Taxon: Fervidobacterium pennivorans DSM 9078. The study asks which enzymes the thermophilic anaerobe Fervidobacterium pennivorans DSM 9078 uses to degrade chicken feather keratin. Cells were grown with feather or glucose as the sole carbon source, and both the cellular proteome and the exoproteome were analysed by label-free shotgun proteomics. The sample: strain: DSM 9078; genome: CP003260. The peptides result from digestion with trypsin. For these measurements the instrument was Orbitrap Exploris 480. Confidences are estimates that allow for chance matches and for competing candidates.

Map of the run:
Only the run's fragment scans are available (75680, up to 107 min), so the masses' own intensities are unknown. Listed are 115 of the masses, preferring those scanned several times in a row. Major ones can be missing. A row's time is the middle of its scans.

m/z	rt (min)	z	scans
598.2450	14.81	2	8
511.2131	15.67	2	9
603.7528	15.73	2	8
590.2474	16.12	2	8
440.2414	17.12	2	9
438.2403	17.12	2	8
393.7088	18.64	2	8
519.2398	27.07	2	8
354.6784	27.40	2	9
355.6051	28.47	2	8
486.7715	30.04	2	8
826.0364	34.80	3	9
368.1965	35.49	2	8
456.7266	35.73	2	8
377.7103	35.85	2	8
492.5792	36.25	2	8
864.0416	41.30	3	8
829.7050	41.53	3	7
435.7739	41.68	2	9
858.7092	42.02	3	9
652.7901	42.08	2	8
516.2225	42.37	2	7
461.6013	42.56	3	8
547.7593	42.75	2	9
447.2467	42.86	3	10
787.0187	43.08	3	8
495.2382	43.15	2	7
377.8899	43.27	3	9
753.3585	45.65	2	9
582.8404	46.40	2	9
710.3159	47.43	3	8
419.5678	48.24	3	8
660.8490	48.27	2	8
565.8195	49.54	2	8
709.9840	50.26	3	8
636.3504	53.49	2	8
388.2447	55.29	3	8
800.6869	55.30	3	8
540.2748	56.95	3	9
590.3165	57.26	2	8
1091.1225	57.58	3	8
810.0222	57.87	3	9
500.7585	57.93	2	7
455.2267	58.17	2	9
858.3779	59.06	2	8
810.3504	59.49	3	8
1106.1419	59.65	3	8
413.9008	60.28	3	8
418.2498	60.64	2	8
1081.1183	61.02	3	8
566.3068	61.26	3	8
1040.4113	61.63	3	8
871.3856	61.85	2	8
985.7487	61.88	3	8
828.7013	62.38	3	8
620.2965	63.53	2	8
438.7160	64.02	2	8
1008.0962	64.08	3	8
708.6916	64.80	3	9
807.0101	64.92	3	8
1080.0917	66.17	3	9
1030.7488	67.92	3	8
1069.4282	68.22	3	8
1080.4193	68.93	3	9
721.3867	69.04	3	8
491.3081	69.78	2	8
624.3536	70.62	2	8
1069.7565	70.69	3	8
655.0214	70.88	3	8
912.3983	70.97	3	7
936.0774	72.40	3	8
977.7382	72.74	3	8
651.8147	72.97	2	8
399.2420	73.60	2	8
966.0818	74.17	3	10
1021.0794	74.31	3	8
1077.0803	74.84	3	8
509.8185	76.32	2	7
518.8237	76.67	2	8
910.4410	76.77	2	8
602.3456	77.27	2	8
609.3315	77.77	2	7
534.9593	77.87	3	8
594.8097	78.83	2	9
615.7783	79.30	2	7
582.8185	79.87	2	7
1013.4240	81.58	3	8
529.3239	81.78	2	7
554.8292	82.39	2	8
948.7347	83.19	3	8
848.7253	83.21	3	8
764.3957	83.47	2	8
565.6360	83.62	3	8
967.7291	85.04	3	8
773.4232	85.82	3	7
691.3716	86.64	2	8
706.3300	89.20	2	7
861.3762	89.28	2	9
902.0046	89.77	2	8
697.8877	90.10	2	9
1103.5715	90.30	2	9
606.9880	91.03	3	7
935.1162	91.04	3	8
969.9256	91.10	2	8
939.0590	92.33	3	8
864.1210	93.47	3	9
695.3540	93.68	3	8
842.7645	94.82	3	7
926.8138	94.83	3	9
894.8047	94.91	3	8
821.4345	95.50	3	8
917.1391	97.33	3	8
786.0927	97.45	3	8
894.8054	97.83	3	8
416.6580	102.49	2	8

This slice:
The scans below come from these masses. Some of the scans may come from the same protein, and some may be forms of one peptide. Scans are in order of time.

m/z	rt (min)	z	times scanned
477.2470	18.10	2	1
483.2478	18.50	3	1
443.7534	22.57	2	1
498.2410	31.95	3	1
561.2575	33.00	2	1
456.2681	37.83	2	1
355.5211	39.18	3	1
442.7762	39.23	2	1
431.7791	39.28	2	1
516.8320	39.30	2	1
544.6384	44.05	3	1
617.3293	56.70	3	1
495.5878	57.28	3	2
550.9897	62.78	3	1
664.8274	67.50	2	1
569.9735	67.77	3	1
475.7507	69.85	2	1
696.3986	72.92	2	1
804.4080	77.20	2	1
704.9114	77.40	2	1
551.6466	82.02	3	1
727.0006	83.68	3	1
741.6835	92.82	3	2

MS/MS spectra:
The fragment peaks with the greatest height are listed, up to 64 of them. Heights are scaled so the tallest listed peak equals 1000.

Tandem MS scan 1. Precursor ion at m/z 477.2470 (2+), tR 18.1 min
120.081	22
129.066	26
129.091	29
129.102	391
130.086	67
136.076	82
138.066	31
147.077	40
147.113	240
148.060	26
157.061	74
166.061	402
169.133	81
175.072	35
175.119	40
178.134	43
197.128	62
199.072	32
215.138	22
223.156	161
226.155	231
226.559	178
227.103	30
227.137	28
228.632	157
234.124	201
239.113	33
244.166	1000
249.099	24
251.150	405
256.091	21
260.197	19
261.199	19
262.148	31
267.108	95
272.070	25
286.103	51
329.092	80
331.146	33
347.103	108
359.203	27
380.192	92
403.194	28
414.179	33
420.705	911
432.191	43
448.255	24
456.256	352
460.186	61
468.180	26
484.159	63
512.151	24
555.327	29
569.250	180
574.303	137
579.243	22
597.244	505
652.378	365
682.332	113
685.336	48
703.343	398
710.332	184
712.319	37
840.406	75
Peak assignments: y1-18 129.102, y1-17 130.086, y1 147.113, a2 223.156, y2-18 226.155, y2-17 227.137, internal-HE-28 239.113, y2 244.166, internal-HE-18 249.099, b2 251.150, internal-HE 267.108, internal-EC[Carbamidomethyl]G-18 329.092, internal-C[Carbamidomethyl]GL 331.146, internal-EC[Carbamidomethyl]G 347.103, b3 380.192, y7^2 420.705, internal-EC[Carbamidomethyl]GL 460.186, internal-HEC[Carbamidomethyl]G 484.159, a5 569.250, y5 574.303, b5 597.244, a6 682.332, y6-18 685.336, y6 703.343, b6 710.332, y7 840.406
Possible peptides:
  IHEC[Carbamidomethyl]GLPK (0.99)

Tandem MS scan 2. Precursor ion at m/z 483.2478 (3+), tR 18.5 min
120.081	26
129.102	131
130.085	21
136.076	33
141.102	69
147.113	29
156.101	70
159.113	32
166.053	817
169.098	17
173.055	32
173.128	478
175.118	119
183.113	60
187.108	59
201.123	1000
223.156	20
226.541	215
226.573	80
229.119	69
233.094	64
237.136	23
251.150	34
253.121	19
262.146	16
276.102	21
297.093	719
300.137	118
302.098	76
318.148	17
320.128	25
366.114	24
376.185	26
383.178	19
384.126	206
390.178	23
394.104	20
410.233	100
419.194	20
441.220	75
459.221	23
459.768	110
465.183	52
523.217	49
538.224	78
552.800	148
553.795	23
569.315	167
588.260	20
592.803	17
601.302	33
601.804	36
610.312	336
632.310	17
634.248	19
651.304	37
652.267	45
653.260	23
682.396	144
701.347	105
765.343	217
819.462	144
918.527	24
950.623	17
Peak assignments: y1 175.118, a2 201.123, b2 229.119, internal-DGE 302.098, y6^2 410.233, y3 441.220, y7^2 459.768, y9^2 552.800, y4 569.315, y10-18^2 601.302, y10-17^2 601.804, y10^2 610.312, y5 682.396, y6 819.462, y7 918.527
Possible peptides:
  DIDGEVHIKHER (0.99)

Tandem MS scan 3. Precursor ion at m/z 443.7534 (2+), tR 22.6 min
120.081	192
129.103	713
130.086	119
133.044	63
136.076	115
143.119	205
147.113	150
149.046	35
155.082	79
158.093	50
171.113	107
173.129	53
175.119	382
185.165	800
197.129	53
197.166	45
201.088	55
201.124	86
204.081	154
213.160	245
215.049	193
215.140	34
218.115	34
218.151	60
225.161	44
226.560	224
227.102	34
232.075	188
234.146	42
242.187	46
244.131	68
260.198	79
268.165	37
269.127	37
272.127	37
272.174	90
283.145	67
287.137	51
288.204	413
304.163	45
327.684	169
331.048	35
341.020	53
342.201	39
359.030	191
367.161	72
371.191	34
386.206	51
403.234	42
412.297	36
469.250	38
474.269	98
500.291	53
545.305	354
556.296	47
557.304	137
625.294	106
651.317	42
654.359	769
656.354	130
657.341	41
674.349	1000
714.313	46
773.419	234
Peak assignments: y1-17 158.093, y1 175.119, a2 185.165, b2 213.160, internal-EAA 272.127, y2-17 287.137, y2 304.163, b3 342.201, internal-VEAA 371.191, y3-17 386.206, y3 403.234, y4 474.269, y5 545.305, y6 674.349, y7 773.419
Possible peptides:
  IVEAAVER (0.99)

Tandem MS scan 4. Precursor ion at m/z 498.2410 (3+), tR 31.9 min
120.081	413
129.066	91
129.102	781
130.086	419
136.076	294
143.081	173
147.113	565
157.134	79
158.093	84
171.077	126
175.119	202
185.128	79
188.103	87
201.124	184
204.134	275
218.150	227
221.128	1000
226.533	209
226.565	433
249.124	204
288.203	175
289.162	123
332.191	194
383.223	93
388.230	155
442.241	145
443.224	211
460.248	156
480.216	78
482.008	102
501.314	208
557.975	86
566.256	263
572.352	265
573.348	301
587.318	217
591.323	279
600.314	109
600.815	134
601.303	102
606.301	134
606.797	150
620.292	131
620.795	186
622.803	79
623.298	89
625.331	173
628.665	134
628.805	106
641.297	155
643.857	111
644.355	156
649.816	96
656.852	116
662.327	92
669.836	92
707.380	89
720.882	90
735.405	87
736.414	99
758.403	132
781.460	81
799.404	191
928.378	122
Peak assignments: imm F 120.081, y1-18 129.102, y1-17 130.086, y1 147.113, y2 204.134, a2 221.128, b2 249.124, y8^2 480.216, y10^2 566.256, y11^2 622.803, y6 662.327, y7 799.404
Possible peptides:
  TFIATC[Carbamidomethyl]HSEEIGK (0.99)

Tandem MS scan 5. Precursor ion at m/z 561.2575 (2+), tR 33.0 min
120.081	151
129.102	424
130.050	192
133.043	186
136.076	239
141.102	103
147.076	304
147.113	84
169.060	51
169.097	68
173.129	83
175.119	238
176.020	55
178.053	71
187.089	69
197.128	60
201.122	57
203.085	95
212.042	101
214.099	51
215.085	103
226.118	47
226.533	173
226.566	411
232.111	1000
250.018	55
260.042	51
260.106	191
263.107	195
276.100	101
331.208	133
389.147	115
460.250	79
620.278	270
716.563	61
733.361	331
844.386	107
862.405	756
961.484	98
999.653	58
Peak assignments: a1 133.043, y1 175.119, a2 232.111, b2 260.106, y3 331.208, b3 389.147, y4 460.250, y5 620.278, y6 733.361, y7-18 844.386, y7 862.405, y8 961.484
Possible peptides:
  C[Carbamidomethyl]VEIC[Carbamidomethyl]EGVR (0.99)

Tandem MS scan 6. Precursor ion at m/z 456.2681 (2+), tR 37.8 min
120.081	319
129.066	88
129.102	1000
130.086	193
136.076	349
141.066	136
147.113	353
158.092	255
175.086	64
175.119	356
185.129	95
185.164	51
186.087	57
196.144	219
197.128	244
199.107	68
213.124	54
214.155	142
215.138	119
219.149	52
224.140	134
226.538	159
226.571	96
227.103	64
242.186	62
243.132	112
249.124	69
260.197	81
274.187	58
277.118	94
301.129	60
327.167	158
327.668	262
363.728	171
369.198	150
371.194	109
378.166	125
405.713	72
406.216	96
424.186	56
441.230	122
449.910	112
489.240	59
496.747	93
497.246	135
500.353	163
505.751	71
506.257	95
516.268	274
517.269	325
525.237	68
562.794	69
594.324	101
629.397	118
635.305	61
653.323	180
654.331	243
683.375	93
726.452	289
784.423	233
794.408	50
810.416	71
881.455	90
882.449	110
Peak assignments: a2 158.092, y1 175.119, b2 186.087, y6^2 363.728, y4 500.353, y5 629.397, y6 726.452
Possible peptides:
  NAPEVIIR (0.70)
  other (0.30)

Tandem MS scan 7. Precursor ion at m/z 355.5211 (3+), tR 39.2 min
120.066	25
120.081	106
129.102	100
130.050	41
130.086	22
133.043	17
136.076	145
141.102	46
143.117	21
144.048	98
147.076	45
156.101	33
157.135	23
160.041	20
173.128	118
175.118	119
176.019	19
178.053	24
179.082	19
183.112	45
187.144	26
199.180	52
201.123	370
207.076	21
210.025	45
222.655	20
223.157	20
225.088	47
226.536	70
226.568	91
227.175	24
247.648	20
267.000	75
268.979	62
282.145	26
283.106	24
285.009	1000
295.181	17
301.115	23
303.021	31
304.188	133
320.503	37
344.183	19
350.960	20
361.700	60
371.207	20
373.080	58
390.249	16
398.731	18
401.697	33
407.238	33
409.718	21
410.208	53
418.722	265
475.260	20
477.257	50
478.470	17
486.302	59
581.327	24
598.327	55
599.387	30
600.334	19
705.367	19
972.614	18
Peak assignments: imm Y 136.076, y1 175.118, a2 201.123, y3^2 247.648, y4^2 304.188, y5^2 361.700, y6-18^2 409.718, y6-17^2 410.208, y6^2 418.722, y7^2 475.260, y3-17 477.257, y5-17 705.367
Possible peptides:
  DLNDLYRR (0.99)

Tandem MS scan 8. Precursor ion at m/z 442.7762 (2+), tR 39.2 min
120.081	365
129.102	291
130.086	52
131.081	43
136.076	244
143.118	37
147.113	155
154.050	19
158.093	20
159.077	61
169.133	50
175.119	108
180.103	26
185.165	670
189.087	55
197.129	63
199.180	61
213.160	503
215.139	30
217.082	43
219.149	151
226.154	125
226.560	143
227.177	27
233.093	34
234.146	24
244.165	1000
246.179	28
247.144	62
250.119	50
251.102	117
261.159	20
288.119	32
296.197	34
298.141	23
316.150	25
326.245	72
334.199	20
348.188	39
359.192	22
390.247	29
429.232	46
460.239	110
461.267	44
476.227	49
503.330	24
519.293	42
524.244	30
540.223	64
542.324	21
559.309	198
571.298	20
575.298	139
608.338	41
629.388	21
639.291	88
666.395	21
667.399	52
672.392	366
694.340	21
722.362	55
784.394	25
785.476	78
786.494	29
Peak assignments: y1-18 129.102, y1-17 130.086, y1 147.113, a2 185.165, internal-TD-28 189.087, internal-LI-28 199.180, b2 213.160, internal-TD 217.082, y2-18 226.154, internal-LI 227.177, y2 244.165, internal-VTD-18 298.141, internal-VTD 316.150, b3 326.245, y3 359.192, internal-IVTD 429.232, y4 460.239, y5 559.309, y6 672.392, y7 785.476
Possible peptides:
  VLIVTDPK (0.99)

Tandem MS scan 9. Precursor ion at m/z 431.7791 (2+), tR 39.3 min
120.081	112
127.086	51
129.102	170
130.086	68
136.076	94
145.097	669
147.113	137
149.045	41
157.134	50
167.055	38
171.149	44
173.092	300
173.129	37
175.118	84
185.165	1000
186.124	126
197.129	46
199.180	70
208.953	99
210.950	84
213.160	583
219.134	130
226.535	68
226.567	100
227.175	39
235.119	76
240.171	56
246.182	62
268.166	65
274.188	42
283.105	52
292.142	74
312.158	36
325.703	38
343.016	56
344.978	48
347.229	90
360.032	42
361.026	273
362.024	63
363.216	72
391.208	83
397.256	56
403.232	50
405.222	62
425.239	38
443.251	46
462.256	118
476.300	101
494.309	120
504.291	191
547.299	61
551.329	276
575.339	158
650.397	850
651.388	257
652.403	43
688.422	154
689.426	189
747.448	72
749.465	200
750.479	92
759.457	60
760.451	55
Peak assignments: y1-18 129.102, y1-17 130.086, y1 147.113, a2 185.165, b2 213.160, internal-GPH 292.142, y6^2 325.703, internal-VGPH 391.208, y3 397.256, internal-GPHL 405.222, y4-18 476.300, y4 494.309, y5 551.329, y6 650.397, y7 749.465
Possible peptides:
  IVVGPHLK (0.99)

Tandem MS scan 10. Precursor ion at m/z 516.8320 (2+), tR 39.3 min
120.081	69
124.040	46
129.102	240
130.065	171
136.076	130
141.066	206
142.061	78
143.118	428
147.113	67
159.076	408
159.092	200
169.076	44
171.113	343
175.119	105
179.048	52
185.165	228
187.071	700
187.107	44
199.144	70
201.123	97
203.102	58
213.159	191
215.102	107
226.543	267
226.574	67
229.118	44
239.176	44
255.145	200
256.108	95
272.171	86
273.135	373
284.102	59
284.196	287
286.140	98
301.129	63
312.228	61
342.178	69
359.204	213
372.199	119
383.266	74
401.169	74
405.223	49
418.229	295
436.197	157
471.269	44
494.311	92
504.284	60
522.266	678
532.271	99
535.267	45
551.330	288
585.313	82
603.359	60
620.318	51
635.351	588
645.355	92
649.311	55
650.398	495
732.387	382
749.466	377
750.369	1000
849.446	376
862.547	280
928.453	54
Against scan 9, the neutral mass is about 170.11 Da heavier. Recurring here: scan 9's y1, y4, y5, y6 and y7. Moved by the same mass: scan 9's b2 to 383.266 (b4 here).
Peak assignments: y1-18 129.102, a2 143.118, y1 147.113, b2 171.113, b3 284.196, internal-VIV 312.228, b4 383.266, internal-GPHL 405.223, y4 494.311, y5 551.330, y6 650.398, y7 749.466, y8 862.547
Possible peptides:
  AVIVVGPHLK (0.99)

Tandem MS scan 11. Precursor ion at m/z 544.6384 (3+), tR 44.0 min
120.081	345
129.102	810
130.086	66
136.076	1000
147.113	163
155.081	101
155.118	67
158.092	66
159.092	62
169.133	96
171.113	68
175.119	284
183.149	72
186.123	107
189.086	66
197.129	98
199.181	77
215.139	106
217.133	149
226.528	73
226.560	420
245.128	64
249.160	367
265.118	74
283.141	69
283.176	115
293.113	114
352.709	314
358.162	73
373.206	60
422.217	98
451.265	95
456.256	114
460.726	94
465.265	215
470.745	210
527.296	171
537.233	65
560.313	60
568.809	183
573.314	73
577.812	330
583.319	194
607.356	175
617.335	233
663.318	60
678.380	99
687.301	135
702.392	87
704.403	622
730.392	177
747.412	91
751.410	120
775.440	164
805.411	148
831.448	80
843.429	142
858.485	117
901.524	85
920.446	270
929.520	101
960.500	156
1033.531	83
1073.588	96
Peak assignments: y1-18 129.102, y1-17 130.086, imm Y 136.076, y1 147.113, a2 249.160, internal-PGK 283.176, y14^2 678.380, y10 960.500, y11 1073.588
Possible peptides:
  IYPGKIEAETGAAAIK (0.85)
  other (0.15)

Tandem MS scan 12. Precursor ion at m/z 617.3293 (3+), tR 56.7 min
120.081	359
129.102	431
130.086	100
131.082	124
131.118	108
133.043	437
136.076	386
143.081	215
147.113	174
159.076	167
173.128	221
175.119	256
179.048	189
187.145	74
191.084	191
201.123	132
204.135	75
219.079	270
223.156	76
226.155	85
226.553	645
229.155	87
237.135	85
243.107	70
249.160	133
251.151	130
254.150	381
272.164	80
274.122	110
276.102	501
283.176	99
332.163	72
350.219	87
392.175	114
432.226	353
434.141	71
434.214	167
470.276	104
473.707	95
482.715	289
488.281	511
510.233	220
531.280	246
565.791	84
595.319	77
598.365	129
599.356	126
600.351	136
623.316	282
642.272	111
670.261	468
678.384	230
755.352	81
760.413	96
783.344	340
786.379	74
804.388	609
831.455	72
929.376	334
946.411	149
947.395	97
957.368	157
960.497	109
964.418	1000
Relative to scan 11, this peptide measures about 218.07 Da heavier. The peaks in common include that scan's y1, y10 and y14^2.
Peak assignments: y1-18 129.102, y1-17 130.086, imm Y 136.076, y1 147.113, a2 191.084, b2 219.079, b3 332.163, y14^2 678.384, y8 760.413, y9 831.455, y10 960.497
Possible peptides:
  SMIYPGKIEAETGAAAIK (0.90)

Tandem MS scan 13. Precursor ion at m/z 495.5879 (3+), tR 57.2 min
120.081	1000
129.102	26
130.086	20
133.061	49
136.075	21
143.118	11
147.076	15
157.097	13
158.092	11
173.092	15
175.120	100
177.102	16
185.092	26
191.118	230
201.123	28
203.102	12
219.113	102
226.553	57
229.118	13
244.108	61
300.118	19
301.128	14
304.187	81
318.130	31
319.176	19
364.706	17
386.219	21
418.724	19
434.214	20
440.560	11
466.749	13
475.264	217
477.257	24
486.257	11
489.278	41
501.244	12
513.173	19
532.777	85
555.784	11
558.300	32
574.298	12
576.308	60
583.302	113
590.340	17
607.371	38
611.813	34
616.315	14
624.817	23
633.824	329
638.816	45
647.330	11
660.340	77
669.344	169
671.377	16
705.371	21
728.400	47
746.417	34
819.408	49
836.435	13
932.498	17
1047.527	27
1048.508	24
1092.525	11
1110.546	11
Against scan 7, the neutral mass is about 420.20 Da heavier. Recurring here: that scan's y1, y4^2, y6^2 and y7^2.
Peak assignments: imm F 120.081, imm Y 136.075, y1-17 158.092, internal-AT 173.092, y1 175.120, internal-TT-18 185.092, a2 191.118, internal-DL-28 201.123, internal-TT 203.102, b2 219.113, internal-DL 229.118, internal-TTD-18 300.118, y4^2 304.187, internal-TTD 318.130, y6^2 418.724, y7-17^2 466.749, y7^2 475.264, y3-17 477.257, y8^2 532.777, y9-18^2 574.298, y9^2 583.302, y4-17 590.340, y4 607.371, y10-18^2 624.817, y10^2 633.824, y11-18^2 660.340, y11^2 669.344, y5-17 705.371, y6-17 819.408, y6 836.435, y7-17 932.498, y8-17 1047.527
Possible peptides:
  FATTDLNDLYRR (0.99)

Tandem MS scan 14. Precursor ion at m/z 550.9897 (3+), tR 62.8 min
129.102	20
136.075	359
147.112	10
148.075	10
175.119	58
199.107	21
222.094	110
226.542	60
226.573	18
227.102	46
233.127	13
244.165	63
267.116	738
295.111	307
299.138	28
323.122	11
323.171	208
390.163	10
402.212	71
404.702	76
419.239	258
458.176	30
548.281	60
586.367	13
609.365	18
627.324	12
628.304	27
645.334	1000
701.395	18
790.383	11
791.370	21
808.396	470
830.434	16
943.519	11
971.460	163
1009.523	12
Peak assignments: y1 175.119, y6 586.367, b6 609.365, y7 701.395, y8 830.434, y9 943.519
Possible peptides:
  NKGIPVVLEDGVVVGR (0.90)

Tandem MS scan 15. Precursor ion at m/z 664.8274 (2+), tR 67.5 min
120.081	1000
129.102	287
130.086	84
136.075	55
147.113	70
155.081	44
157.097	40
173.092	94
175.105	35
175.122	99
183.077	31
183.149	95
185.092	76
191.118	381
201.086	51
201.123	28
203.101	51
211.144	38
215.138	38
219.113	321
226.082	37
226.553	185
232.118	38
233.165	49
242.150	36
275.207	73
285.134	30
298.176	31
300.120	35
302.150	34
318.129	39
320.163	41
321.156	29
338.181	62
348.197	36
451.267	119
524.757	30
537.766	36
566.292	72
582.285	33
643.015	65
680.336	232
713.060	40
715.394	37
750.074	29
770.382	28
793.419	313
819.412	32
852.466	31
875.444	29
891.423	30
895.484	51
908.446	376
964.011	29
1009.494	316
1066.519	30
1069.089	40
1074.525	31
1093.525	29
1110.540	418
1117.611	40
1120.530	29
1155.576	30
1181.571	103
Compared with scan 13, the neutral mass is about 156.10 Da lighter. Shared peaks include that scan's b2. Moved by the same mass: that scan's y4 to 451.267 (y3 here), y6 to 680.336 (y5 here).
Peak assignments: imm F 120.081, imm Y 136.075, internal-AT-18 155.081, internal-AT 173.092, internal-TT-18 185.092, a2 191.118, internal-TT 203.101, b2 219.113, internal-TTD-18 300.120, b3-18 302.150, internal-TTD 318.129, b3 320.163, y2-17 321.156, y2 338.181, y3 451.267, y4 566.292, y10-18^2 582.285, y5 680.336, y6 793.419, y7-17 891.423, y7 908.446, y8 1009.494, y9-17 1093.525, y9 1110.540, y10 1181.571
Possible peptides:
  FATTDLNDLYR (0.99)

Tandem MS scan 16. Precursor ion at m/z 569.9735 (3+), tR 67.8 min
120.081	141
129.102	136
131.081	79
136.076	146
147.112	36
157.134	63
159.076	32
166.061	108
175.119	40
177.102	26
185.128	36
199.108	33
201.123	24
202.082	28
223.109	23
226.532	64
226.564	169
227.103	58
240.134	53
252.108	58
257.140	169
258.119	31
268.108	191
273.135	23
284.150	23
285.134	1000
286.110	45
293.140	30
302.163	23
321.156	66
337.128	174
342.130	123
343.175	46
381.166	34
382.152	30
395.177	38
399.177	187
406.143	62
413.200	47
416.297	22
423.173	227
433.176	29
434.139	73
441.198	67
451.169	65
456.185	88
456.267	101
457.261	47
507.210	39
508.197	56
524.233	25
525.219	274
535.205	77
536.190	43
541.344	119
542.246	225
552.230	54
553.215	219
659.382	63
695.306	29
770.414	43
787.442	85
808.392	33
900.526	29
Peak assignments: imm Y 136.076, y1 175.119, b2-17 223.109, b2 240.134, y3 416.297, y5 659.382, b5 695.306, y6-17 770.414, y6 787.442, b6 808.392, y7 900.526
Possible peptides:
  [Gln->pyro-Glu]-QKYYELIQNEIKR (0.90)

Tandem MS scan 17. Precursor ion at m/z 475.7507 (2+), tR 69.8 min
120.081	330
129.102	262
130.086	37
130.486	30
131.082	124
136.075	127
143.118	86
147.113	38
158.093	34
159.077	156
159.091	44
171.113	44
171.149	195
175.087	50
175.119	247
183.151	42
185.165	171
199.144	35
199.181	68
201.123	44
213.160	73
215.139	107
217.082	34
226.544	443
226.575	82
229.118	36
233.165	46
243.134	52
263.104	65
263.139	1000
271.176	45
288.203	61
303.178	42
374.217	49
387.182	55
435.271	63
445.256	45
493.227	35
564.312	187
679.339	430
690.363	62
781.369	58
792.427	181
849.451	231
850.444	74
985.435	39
Peak assignments: imm F 120.081, a2 131.082, y1-17 158.093, b2 159.077, y1 175.119, y2-17 271.176, y2 288.203, b4 387.182, y3 435.271, y4 564.312, y5 679.339, y6 792.427, y7 849.451
Possible peptides:
  TGLDEFLR (0.99)

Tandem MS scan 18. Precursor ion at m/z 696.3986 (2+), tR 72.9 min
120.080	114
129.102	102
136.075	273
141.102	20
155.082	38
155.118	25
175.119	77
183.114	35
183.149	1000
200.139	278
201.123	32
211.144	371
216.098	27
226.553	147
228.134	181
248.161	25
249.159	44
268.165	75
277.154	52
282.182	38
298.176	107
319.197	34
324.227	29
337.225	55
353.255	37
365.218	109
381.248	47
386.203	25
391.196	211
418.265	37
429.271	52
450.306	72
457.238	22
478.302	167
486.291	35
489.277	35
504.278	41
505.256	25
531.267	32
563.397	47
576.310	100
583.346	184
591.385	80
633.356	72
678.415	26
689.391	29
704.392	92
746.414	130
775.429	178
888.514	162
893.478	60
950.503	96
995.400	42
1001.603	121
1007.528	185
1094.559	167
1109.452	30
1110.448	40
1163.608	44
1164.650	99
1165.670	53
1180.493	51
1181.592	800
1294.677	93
Peak assignments: y1-18 129.102, imm Y 136.075, a2 200.139, b2 228.134, y2 248.161, y3 319.197, internal-ASQV 386.203, b3 391.196, y4 418.265, b4 504.278, y6 633.356, y7 704.392, y8 775.429, y9 888.514, y10 1001.603, y11 1164.650
Possible peptides:
  NLYLLAASQVATK (0.99)

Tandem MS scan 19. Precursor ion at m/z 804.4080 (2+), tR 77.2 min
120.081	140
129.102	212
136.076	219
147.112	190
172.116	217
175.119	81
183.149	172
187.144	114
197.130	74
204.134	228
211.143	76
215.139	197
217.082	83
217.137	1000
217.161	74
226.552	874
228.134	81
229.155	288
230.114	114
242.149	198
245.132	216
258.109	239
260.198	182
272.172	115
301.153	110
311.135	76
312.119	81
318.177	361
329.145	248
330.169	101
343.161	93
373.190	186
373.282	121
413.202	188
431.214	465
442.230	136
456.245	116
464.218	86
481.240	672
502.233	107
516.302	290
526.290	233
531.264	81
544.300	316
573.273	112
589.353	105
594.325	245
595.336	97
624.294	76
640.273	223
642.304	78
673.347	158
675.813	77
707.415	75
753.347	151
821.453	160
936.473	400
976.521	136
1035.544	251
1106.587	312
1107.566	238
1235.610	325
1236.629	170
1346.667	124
Peak assignments: y1-18 129.102, imm Y 136.076, y1 147.112, y2 204.134, a2 217.137, internal-NL 228.134, internal-QE-28 230.114, internal-LQ 242.149, b2 245.132, internal-QE 258.109, y3-17 301.153, internal-QEA-18 311.135, y3 318.177, internal-QEA 329.145, internal-DNL 343.161, b3 373.190, internal-LQEA 442.230, internal-DNLI 456.245, y4-17 464.218, y4 481.240, b4 502.233, b5 573.273, y5 594.325, y12-18^2 673.347, y6 707.415, y7 821.453, y8 936.473, y9 1035.544, y10 1106.587, y12-17 1346.667
Possible peptides:
  MLQEAVDNLIYNGK (0.99)

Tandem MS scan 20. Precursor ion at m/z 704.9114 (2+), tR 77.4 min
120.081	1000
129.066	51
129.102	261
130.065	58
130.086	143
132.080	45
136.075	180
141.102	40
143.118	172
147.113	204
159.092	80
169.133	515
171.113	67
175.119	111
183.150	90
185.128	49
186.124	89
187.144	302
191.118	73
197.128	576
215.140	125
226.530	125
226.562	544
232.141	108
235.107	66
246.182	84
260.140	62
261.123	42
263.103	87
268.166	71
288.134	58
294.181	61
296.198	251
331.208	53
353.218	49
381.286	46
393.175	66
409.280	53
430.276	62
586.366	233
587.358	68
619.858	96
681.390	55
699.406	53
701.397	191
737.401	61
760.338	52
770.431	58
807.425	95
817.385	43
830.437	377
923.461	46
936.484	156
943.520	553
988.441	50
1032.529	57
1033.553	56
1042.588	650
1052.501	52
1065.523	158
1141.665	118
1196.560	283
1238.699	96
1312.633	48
Against scan 14, this peptide measures about 242.14 Da lighter. Recurring here: that scan's y1, y6, y7, y8 and y9.
Peak assignments: a2 143.118, b2 171.113, y1 175.119, y2 232.141, b3 268.166, internal-PVV 296.198, y3 331.208, internal-IPVV 409.280, y4 430.276, y6 586.366, y12^2 619.858, y7 701.397, y8 830.437, y9 943.520, y10 1042.588, y11 1141.665, y12 1238.699
Possible peptides:
  GIPVVLEDGVVVGR (0.99)

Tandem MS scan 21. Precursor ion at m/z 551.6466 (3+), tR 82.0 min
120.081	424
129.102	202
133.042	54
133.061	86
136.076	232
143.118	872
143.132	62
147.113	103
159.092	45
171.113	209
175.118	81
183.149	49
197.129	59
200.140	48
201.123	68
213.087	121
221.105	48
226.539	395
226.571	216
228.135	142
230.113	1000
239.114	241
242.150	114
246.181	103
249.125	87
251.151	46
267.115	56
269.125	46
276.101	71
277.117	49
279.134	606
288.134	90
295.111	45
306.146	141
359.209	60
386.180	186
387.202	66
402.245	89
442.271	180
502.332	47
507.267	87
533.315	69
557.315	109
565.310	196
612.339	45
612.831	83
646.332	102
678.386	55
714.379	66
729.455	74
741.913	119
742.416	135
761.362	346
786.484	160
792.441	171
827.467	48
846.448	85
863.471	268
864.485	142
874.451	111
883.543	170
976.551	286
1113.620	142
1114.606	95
Peak assignments: imm Y 136.076, a2 143.118, b2 171.113, y1 175.118, a3 200.140, b3 228.135, internal-LGA 242.150, y3 402.245, y9^2 557.315, y4 565.310, y10-17^2 612.831, y5 678.386, y13^2 741.913, y13^2 isotope 742.416, y6 792.441, y7-17 846.448, y7 863.471, y8 976.551, y9 1113.620
Possible peptides:
  GLGALQHLANIYLNR (0.99)

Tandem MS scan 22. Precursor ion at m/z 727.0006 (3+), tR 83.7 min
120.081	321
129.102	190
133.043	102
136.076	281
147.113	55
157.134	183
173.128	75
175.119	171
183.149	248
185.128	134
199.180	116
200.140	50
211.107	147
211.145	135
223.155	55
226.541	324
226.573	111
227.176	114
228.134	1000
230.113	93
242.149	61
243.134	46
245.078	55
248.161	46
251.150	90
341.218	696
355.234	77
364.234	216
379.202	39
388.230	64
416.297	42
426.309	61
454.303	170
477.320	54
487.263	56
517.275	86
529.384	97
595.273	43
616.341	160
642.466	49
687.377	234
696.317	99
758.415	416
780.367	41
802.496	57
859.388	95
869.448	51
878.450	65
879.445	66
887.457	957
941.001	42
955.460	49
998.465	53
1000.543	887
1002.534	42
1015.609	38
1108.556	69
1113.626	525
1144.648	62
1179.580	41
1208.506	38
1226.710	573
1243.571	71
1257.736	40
Peak assignments: imm F 120.081, y1-18 129.102, imm Y 136.076, y1 147.113, a2 157.134, b2 185.128, y2 248.161, y3 379.202, y5 595.273, y6 696.317, y7 859.388, y10 1208.506
Possible peptides:
  LADELDKWDSFYTSEMTK (0.90)
Another precursor seems to contribute: VQLLIEAAVENVR (2+), giving y1 175.119, b2 228.134, b3 341.218, y3 388.230, b4 454.303, y4 517.275, y5 616.341, y6 687.377, y7 758.415, y8 887.457, y9 1000.543, y10 1113.626, y11 1226.710

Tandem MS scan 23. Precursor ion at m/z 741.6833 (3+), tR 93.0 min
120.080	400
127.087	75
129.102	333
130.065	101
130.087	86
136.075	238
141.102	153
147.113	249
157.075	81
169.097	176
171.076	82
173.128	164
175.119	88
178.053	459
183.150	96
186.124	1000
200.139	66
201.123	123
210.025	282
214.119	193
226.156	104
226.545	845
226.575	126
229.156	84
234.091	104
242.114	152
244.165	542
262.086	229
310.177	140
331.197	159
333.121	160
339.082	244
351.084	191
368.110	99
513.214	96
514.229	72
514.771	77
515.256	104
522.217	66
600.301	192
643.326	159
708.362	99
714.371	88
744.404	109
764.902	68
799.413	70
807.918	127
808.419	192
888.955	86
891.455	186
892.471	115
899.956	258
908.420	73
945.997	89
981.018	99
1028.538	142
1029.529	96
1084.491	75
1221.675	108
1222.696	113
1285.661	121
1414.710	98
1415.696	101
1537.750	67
Peak assignments: no ion series assigned
Possible peptides: no reliable match

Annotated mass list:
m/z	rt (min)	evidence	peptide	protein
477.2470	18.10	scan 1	IHEC[Carbamidomethyl]GLPK	rpoC
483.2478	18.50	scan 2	DIDGEVHIKHER	rpoC
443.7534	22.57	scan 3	IVEAAVER	khpB
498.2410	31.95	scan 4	TFIATC[Carbamidomethyl]HSEEIGK	khpB
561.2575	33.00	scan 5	C[Carbamidomethyl]VEIC[Carbamidomethyl]EGVR	Diguanylate cyclase (GGDEF) domain-containing protein (H9UBK9)
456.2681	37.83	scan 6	NAPEVIIR (uncertain)	rpoC, if the peptide is right
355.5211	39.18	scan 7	DLNDLYRR	rpoC
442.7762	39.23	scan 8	VLIVTDPK	rpoC
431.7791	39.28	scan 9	IVVGPHLK	rpoC
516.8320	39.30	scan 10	AVIVVGPHLK	rpoC
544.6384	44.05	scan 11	IYPGKIEAETGAAAIK	rpoC
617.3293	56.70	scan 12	SMIYPGKIEAETGAAAIK	rpoC
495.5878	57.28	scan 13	FATTDLNDLYRR	rpoC
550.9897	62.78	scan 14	NKGIPVVLEDGVVVGR	Septum site-determining protein MinD (H9UEZ0)
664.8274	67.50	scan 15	FATTDLNDLYR	rpoC
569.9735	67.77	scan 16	[Gln->pyro-Glu]-QKYYELIQNEIKR	Diguanylate cyclase (GGDEF) domain-containing protein (H9UBK9)
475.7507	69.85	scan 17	TGLDEFLR	Diguanylate cyclase (GGDEF) domain-containing protein (H9UBK9)
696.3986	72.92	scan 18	NLYLLAASQVATK	Septum site-determining protein MinD (H9UEZ0)
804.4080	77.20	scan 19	MLQEAVDNLIYNGK	rpoC
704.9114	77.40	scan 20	GIPVVLEDGVVVGR	Septum site-determining protein MinD (H9UEZ0)
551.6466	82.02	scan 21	GLGALQHLANIYLNR	khpB
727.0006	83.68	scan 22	LADELDKWDSFYTSEMTK	Diguanylate cyclase (GGDEF) domain-containing protein (H9UBK9)
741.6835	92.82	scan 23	unassigned	-

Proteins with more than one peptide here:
- Scans 1, 2, 7, 8, 9, 10, 11, 12, 13, 15 and 19: 11 peptides of DNA-directed RNA polymerase subunit beta' (rpoC, H9UF08). These scans cover residues 142-149, 191-202, 451-468, 543-554, 581-594 and 636-653 of its 1650 residues. Scan 6 may belong here too.
- Scans 3, 4 and 21: 3 peptides of RNA-binding protein KhpB (khpB, H9UCU2). These scans cover residues 89-101, 109-123 and 149-156 of its 221 residues.
- Scans 5, 16, 17 and 22: 4 peptides of Diguanylate cyclase (GGDEF) domain-containing protein (Ferpe_0785, H9UBK9). These scans cover residues 861-878, 889-901, 956-963 and 1163-1171 of its 1226 residues.
- Scans 14, 18 and 20: 3 peptides of Septum site-determining protein MinD (Ferpe_2036, H9UEZ0). These scans cover residues 84-96 and 217-232 of its 270 residues.